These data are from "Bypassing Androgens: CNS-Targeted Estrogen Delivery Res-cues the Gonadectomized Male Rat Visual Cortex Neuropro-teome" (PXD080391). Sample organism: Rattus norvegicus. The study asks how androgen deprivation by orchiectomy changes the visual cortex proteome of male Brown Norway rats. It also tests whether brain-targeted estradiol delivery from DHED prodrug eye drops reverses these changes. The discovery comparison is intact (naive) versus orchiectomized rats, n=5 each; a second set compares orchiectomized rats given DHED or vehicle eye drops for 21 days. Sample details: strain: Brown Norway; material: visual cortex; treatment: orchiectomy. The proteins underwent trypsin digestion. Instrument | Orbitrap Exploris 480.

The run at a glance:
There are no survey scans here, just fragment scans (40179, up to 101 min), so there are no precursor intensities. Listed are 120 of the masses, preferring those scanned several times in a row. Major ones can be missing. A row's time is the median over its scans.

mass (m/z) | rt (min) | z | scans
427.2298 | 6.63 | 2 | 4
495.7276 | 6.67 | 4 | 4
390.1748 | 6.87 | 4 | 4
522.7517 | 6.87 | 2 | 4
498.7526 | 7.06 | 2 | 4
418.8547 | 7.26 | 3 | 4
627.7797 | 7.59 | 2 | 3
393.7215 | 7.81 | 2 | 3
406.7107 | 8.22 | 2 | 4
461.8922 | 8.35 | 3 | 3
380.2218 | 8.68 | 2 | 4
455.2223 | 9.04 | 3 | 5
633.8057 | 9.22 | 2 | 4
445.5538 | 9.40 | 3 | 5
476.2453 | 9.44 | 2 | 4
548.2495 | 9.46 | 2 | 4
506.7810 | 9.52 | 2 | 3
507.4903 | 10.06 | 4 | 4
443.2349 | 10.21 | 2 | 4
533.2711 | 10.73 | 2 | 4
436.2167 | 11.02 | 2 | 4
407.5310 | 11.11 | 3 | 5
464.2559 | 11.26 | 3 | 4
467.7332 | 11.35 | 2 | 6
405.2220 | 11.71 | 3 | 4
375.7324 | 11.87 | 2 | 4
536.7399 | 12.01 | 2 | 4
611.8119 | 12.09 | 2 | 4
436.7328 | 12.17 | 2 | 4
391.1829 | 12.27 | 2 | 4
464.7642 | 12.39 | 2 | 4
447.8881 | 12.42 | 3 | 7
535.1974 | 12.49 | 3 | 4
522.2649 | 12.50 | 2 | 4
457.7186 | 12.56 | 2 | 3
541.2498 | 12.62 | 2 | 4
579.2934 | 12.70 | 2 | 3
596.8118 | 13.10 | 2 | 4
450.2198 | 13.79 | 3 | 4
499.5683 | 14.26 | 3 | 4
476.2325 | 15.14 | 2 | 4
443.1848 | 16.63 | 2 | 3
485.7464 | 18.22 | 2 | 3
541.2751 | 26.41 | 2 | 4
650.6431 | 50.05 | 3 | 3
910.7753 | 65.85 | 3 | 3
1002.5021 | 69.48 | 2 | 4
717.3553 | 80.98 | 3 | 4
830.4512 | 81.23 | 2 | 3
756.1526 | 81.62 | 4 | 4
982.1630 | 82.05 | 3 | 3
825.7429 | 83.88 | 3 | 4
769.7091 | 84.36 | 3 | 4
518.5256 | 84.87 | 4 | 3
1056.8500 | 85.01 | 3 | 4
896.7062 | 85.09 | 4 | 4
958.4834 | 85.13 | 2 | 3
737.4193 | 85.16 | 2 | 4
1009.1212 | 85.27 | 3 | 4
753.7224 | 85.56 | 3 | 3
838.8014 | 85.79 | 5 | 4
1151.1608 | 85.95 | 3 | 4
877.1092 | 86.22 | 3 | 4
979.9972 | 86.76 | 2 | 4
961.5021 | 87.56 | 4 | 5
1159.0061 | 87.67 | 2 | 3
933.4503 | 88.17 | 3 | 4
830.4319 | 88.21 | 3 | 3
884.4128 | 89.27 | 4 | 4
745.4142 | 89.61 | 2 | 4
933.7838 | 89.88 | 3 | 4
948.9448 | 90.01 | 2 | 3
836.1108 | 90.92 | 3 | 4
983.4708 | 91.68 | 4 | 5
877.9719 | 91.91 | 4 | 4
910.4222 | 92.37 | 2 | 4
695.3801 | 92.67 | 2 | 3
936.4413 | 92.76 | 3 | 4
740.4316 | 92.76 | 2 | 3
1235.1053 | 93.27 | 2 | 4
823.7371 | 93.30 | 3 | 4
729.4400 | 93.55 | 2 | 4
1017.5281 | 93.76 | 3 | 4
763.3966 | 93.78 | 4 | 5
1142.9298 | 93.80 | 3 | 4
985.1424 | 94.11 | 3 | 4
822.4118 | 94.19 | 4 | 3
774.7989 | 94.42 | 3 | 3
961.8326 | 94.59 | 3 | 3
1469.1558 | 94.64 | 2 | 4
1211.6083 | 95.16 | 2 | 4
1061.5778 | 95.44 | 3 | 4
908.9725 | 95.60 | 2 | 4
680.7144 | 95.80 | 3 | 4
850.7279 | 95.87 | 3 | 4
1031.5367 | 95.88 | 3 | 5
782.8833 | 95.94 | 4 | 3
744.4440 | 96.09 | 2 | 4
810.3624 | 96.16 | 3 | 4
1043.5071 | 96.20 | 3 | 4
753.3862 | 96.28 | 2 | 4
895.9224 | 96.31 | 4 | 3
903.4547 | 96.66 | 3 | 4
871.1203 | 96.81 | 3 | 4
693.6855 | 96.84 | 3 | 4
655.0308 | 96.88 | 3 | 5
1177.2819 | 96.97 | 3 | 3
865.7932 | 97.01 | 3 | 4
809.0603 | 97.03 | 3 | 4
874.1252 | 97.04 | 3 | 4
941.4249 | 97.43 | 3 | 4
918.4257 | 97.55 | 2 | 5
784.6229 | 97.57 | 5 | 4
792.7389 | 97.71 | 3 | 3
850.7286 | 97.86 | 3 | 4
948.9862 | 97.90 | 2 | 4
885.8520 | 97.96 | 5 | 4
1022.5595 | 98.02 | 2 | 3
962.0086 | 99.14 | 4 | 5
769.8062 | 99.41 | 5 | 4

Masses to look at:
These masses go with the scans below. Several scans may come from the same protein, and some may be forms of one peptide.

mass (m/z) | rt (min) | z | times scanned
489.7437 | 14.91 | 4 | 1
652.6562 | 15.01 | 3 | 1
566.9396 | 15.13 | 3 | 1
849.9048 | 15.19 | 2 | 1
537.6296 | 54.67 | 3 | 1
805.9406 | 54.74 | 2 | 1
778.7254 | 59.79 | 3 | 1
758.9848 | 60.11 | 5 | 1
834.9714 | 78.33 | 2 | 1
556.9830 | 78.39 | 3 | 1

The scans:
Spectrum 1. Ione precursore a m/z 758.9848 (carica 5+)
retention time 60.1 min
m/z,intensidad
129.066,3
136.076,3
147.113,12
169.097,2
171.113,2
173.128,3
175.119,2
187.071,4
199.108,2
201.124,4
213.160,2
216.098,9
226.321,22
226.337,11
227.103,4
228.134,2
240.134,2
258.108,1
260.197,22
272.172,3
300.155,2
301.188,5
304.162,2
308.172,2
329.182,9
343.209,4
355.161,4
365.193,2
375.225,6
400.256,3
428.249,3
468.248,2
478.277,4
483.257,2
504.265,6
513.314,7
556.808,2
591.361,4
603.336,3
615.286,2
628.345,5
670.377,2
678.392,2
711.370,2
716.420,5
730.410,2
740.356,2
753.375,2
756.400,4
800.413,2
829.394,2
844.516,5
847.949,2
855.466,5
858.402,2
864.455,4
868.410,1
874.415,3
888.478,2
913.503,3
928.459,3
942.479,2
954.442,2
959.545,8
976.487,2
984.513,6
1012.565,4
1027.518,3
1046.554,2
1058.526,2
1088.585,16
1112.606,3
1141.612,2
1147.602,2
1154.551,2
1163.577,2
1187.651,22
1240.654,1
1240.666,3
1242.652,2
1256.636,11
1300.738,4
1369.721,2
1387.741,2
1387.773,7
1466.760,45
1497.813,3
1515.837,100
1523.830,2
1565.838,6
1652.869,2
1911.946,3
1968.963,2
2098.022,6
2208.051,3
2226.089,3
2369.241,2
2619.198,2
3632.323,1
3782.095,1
Top candidate: LGHGLLSGEYSKPALESGDGEQVPEQKEVQDGIAPR
Confidence: near certain
Fragment assignments:
Y immonium	136.076
b2	171.113
y1	175.119
y2	272.172
b3	308.172
y3	343.209
int PEQ	355.161
b4	365.193
b5	478.277
int PEQK	483.257
y5	513.314
y10^2	556.808
b6	591.361
y6	628.345
b7	678.392
int PEQKEV	711.370
y7	756.400
y8	855.466
b9	864.455
y27^3	976.487
y9	984.513
b10	1027.518
y10	1112.606
b23-NH3^2	1154.551
y11	1240.666
b12	1242.652
y12	1369.721
y13	1466.760
b15	1523.830
y14	1565.838
b16	1652.869
b19	1911.946
b20	1968.963
b21	2098.022
b22-H2O	2208.051
b22	2226.089

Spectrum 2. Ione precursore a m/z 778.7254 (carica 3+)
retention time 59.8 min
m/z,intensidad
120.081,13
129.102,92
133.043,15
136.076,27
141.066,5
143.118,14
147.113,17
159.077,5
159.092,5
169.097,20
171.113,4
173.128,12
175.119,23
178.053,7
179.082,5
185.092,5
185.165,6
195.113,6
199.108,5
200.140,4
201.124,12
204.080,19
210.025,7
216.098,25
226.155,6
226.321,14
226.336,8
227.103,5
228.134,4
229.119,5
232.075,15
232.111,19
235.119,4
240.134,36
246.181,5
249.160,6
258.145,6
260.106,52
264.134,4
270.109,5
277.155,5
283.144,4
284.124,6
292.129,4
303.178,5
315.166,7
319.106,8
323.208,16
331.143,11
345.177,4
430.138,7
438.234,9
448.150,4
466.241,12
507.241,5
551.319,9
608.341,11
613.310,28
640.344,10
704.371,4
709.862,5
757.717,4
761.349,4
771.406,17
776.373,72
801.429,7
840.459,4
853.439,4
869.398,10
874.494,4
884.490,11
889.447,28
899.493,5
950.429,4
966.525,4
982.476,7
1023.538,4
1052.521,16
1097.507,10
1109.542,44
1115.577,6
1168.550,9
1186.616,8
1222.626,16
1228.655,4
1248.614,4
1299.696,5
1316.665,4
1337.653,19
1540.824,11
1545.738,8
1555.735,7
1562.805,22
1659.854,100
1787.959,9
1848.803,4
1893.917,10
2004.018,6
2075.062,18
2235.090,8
Top candidate: VC(+57.02)ASEKPPKDLGYIYFYQR
Confidence: near certain
Fragment assignments:
F immonium	120.081
C(cam) immonium	133.043
Y immonium	136.076
int AS-H2O	141.066
int LG-CO	143.118
int AS	159.077
int LG	171.113
y1	175.119
int PP	195.113
int DL-CO	201.124
int C(+57.02)A-CO	204.080
int KP	226.155
int DL	229.119
int C(+57.02)A	232.075
a2	232.111
int EK-H2O	240.134
int YI-CO	249.160
int EK	258.145
b2	260.106
int YQ-CO	264.134
int YI	277.155
int YQ	292.129
y2	303.178
int C(+57.02)AS	319.106
int KPP	323.208
b3	331.143
int SEK	345.177
int PPKD	438.234
int C(+57.02)ASE	448.150
y3	466.241
int PPKDL	551.319
int PPKDLG	608.341
y4	613.310
y5	776.373
y7	1052.521
y8	1109.542
y9	1222.626
y10	1337.653
y12	1562.805
y13	1659.854
y14	1787.959
y16	2004.018
y17	2075.062
y18	2235.090

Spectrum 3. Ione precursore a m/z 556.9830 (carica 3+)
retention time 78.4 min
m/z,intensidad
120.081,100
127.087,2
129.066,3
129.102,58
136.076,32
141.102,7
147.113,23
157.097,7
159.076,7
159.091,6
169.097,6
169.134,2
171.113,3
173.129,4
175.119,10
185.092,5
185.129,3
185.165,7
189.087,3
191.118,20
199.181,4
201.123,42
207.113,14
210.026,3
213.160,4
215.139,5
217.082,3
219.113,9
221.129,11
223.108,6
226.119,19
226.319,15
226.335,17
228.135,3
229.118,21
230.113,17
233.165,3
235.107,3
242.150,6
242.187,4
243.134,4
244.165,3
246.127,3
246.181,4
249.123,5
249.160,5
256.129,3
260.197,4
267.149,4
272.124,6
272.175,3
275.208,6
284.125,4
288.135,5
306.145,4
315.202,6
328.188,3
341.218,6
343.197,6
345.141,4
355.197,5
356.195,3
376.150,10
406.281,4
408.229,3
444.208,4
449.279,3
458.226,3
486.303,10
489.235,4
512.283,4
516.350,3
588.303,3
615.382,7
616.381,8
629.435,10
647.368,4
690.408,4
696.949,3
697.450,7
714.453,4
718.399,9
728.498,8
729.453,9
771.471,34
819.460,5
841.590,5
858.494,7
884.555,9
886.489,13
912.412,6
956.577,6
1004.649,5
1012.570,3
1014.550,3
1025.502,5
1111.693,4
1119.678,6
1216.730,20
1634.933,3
Top candidate: FASFPDYLVIQIKK
Confidence: near certain
Fragment assignments:
F immonium	120.081
y1-H2O	129.102
Y immonium	136.076
y1	147.113
a2	191.118
b2	219.113
y2	275.208
b3-H2O	288.135
b3	306.145
int VIQ	341.218
int PDY	376.150
int PDYL	489.235
y4	516.350
int PDYLV	588.303
y5	629.435
y6	728.498
y7	841.590
y8	1004.649
y9	1119.678
y10	1216.730

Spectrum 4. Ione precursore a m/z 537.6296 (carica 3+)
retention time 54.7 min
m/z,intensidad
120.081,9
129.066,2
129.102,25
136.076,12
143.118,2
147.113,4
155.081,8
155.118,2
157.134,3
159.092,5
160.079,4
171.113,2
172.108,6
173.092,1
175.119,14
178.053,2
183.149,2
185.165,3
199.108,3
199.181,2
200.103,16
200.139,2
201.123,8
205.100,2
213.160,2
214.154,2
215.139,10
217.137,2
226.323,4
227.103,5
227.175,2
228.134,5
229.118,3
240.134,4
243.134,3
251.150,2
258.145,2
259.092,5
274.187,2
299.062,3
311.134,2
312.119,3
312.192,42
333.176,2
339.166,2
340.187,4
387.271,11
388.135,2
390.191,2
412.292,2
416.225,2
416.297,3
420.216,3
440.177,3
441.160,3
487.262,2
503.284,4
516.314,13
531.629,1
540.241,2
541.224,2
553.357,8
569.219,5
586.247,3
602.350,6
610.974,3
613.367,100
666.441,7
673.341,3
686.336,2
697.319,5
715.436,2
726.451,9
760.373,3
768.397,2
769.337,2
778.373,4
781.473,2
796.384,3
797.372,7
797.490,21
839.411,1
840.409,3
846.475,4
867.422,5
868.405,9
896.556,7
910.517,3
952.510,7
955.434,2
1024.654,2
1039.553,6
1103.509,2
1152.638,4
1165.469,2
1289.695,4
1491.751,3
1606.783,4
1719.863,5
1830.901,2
Top candidate: QAEEEKVALPELVR
Confidence: near certain
Fragment assignments:
int VA-CO	143.118
int VA	171.113
a2	172.108
y1	175.119
int LV-CO	185.165
int PE-CO	199.108
b2	200.103
int LV	213.160
int EL-CO	215.139
int PE	227.103
int EK-H2O	240.134
int EL	243.134
int EK	258.145
int EE	259.092
y2	274.187
b3-H2O	311.134
b3-NH3	312.119
int LPE	340.187
y3	387.271
int EEE	388.135
int KVAL	412.292
b4-H2O	440.177
b4-NH3	441.160
y4	516.314
precursor-H2O^3	531.629
b5-H2O	569.219
y5	613.367
b6-H2O	697.319
y6	726.451
b7-H2O	796.384
b7-NH3	797.372
y7	797.490
b8-H2O	867.422
b8-NH3	868.405
y8	896.556
y9	1024.654
Probably mixed in: AQVQLDSDHLEEDIHRLK (4+), giving y1 147.113, y3 416.297, y4 553.357, y5 666.441, y6 781.473, y7 910.517, y8 1039.553, y9 1152.638, y10 1289.695, y12 1491.751, y13 1606.783, y14 1719.863

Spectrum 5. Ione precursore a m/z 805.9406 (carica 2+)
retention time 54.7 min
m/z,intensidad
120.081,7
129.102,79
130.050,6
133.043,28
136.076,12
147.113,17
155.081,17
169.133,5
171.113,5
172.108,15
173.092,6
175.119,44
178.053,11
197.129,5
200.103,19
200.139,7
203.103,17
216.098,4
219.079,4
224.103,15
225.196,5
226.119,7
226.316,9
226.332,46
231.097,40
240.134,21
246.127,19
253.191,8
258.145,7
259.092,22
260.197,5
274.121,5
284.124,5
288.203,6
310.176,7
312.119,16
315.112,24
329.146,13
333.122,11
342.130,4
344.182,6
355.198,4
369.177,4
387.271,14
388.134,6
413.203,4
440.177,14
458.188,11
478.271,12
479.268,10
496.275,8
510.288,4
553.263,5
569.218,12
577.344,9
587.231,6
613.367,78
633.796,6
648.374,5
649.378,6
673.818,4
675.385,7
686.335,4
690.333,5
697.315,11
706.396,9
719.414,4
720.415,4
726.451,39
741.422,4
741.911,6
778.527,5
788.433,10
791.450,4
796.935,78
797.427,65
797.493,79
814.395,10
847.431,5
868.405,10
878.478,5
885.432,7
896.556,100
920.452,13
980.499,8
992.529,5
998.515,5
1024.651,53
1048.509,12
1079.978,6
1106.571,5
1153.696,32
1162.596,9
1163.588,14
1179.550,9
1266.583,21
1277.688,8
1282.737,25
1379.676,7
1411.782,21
Same neutral mass as scan 4, in a different charge state and at about the same time. The peaks in common include that scan's b2, y1, y3, y5, y6, y7, y8 and y9.
Top candidate: QAEEEKVALPELVR
Confidence: near certain
Fragment assignments:
int VA	171.113
a2	172.108
y1	175.119
b2	200.103
int EE-CO	231.097
int EK-H2O	240.134
int EK	258.145
int EE	259.092
b3-NH3	312.119
b3	329.146
y3	387.271
int EEE	388.134
b4-H2O	440.177
b4	458.188
b5-H2O	569.218
b5	587.231
y5	613.367
b6-H2O	697.315
y12^2	706.396
y6	726.451
y13^2	741.911
precursor-H2O^2	796.935
precursor-NH3^2	797.427
y7	797.493
b7	814.395
b8-NH3	868.405
b8	885.432
y8	896.556
b9-H2O	980.499
b9	998.515
y9	1024.651
y10	1153.696
y11	1282.737
y12	1411.782

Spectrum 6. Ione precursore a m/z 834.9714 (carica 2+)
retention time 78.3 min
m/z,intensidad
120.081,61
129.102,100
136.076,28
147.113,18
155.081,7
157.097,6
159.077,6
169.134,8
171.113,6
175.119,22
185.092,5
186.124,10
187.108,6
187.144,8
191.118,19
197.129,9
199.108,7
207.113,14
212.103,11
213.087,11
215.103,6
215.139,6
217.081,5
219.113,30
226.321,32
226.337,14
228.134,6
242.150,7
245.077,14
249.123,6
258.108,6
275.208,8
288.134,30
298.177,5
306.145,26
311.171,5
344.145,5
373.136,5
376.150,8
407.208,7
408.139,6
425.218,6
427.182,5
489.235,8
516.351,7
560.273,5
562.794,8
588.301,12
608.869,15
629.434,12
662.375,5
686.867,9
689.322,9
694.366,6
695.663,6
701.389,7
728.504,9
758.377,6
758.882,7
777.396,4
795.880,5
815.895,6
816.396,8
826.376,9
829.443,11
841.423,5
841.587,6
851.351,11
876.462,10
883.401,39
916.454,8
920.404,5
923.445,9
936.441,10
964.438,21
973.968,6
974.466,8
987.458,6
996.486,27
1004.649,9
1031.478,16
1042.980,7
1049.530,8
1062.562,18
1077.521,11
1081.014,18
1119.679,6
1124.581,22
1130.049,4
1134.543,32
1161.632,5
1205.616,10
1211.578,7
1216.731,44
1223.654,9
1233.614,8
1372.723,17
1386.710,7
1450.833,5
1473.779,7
The same neutral mass as scan 3, in a different charge state and at about the same time. Shared peaks include that scan's y2, y4, y5, y6, y7, y8, y9 and y10.
Top candidate: FASFPDYLVIQIKK
Confidence: near certain
Fragment assignments:
F immonium	120.081
y1-H2O	129.102
Y immonium	136.076
y1	147.113
a2	191.118
b2	219.113
y2	275.208
b3-H2O	288.134
b3	306.145
int PDY	376.150
int PDYL	489.235
y4	516.351
int PDYLV	588.301
y10^2	608.869
y5	629.434
int PDYLVI	701.389
y6	728.504
y7	841.587
y8	1004.649
y9	1119.679
y10	1216.731
y12	1450.833

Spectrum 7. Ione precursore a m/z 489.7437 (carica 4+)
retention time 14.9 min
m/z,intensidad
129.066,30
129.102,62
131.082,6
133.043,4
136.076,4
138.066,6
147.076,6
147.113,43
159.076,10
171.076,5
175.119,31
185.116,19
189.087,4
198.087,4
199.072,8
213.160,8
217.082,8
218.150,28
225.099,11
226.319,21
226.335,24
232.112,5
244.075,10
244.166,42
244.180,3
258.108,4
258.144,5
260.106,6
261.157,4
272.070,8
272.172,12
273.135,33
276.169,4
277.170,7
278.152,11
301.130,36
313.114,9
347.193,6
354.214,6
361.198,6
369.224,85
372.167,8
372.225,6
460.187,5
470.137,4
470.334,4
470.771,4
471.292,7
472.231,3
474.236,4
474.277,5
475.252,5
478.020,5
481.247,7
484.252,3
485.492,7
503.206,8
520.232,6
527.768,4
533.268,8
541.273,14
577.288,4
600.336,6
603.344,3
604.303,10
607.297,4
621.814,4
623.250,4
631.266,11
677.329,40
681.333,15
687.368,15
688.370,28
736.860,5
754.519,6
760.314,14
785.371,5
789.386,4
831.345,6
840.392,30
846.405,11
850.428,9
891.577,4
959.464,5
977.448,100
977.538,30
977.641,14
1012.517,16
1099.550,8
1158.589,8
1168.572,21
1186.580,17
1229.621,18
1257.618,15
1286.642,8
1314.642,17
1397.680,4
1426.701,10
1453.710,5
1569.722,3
Top candidate: TRRPKEEDSSAGTGDPPR
Confidence: near certain
Fragment assignments:
y1	175.119
y3^2	185.116
y2	272.172
y3	369.224
y4	484.252
precursor-NH3^4	485.492
y5	541.273
y7-H2O	681.333
b14^2	736.860
b15-H2O^2	785.371
y9-NH3	840.392
b8	1012.517
b9	1099.550
a10	1158.589
b10-H2O	1168.572
b10	1186.580
a11	1229.621
b11	1257.618
a12	1286.642
b12	1314.642
b13-H2O	1397.680
b15-H2O	1569.722

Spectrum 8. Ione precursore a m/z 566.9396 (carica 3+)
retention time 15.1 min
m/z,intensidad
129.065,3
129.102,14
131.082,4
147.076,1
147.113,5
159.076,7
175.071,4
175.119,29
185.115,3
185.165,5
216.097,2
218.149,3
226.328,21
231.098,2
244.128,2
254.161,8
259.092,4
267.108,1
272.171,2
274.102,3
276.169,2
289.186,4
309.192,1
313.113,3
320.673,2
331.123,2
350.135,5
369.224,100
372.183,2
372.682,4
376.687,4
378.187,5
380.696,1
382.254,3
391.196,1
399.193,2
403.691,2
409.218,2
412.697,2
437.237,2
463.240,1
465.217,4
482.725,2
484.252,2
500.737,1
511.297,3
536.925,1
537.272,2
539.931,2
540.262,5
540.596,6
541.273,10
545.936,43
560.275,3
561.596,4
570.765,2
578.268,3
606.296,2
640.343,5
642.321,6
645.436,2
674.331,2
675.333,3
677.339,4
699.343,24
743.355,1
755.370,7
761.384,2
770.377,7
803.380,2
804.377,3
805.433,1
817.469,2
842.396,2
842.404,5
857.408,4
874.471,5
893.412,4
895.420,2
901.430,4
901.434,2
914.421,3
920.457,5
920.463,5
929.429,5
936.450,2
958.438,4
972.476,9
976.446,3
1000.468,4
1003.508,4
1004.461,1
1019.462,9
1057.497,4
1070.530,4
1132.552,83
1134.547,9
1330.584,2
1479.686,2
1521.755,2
Relative to scan 7, this peptide measures about 257.15 Da lighter. The peaks in common include that scan's y1, y2, y3, y3^2, y4 and y5. Moved by the same mass: scan 7's b8 to 755.370 (b6 here), b9 to 842.404 (b7 here), b10 to 929.429 (b8 here), b11 to 1000.468 (b9 here), b12 to 1057.497 (b10 here).
Top candidate: RPKEEDSSAGTGDPPR
Confidence: near certain
Fragment assignments:
int AG	129.065
int SA-CO	131.082
int SS-CO	147.076
int SA	159.076
int SS	175.071
y1	175.119
y3^2	185.115
int SAG	216.097
int EE-CO	231.098
b2	254.161
int EE	259.092
y2	272.171
int TGD	274.102
b5^2	320.673
int GTGD	331.123
y3	369.224
y8-H2O^2	376.687
b6^2	378.187
b3	382.254
b7-H2O^2	412.697
b8^2	465.217
y4	484.252
b9^2	500.737
b4	511.297
y5	541.273
b11-H2O^2	570.765
b5	640.343
y6	642.321
y7	699.343
b6	755.370
y8	770.377
b7	842.404
y9	857.408
a8	901.434
b8	929.429
a9	972.476
b9	1000.468
b10	1057.497
b13	1330.584

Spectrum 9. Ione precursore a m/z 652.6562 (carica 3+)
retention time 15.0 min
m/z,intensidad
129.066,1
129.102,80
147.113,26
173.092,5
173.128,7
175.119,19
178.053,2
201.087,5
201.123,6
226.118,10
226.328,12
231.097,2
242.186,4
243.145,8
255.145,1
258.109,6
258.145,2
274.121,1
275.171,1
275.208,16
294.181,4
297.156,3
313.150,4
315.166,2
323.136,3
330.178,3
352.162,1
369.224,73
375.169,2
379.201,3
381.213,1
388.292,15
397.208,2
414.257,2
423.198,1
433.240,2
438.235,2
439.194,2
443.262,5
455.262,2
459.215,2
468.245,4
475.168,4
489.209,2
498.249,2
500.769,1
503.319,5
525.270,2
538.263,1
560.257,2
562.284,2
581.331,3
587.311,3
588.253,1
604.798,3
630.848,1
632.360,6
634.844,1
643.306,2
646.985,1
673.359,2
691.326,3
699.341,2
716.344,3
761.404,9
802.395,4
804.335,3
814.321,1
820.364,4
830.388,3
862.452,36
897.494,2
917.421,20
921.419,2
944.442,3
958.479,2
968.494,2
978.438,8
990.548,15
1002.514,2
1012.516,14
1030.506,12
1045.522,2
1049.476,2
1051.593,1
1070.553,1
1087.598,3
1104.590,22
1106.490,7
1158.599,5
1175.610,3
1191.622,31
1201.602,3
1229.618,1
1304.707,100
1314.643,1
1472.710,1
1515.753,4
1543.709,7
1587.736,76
Same neutral mass as scan 7, at another charge and at about the same time. Shared peaks include scan 7's b8, b12, y1 and y3.
Top candidate: TRRPKEEDSSAGTGDPPR
Confidence: very likely
Fragment assignments:
y1	175.119
y2-NH3	255.145
y6-NH3^2	313.150
y3	369.224
b3	414.257
b8-NH3^2	498.249
precursor-NH3^3	646.985
y7	699.341
b7	897.494
y10	944.442
b8	1012.516
b12	1314.643
b14	1472.710
b15	1587.736
Probably mixed in: LSNKTEEDIKK (2+), giving y1 147.113, b2 201.123, y2 275.208, b3 315.166, y3 388.292, b4 443.262, y4 503.319, y5 632.360, y6 761.404, b7 802.395, y7 862.452, b8 917.421, y8 990.548, b9 1030.506, y9 1104.590, b10 1158.599, y10 1191.622

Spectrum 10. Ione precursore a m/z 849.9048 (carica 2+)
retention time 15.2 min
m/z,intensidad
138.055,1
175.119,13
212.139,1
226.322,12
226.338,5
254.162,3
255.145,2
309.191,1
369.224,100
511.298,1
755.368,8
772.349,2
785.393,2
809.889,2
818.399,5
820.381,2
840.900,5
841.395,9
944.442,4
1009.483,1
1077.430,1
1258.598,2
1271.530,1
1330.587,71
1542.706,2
The same neutral mass as scan 8, at another charge and at about the same time. The peaks in common include that scan's b2, b4, b6, b13, y1 and y3.
Top candidate: RPKEEDSSAGTGDPPR
Confidence: very likely
Fragment assignments:
y1	175.119
b2	254.162
y2-NH3	255.145
y3	369.224
b4	511.298
b6	755.368
precursor-H2O^2	840.900
precursor-NH3^2	841.395
y10	944.442
b13	1330.587
y15	1542.706

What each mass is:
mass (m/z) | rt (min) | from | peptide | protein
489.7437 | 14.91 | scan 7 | TRRPKEEDSSAGTGDPPR | Usp5
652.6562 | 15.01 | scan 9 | TRRPKEEDSSAGTGDPPR | Usp5
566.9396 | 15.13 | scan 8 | RPKEEDSSAGTGDPPR | Usp5
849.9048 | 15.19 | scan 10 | RPKEEDSSAGTGDPPR | Usp5
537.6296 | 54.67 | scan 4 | QAEEEKVALPELVR | Usp5
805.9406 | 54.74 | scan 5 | QAEEEKVALPELVR | Usp5
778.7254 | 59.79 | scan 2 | VC(+57.02)ASEKPPKDLGYIYFYQR | Usp5
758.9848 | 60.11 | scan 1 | LGHGLLSGEYSKPALESGDGEQVPEQKEVQDGIAPR | Usp5
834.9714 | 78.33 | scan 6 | FASFPDYLVIQIKK | Usp5
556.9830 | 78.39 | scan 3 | FASFPDYLVIQIKK | Usp5

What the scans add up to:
- Scans 1, 2, 3, 4, 5, 6, 7, 8, 9 and 10: 6 peptides of Ubiquitin carboxyl-terminal hydrolase (Usp5, A6ILL7). These scans cover residues 76-93, 380-415, 511-524, 562-575 and 837-855 of its 858 residues.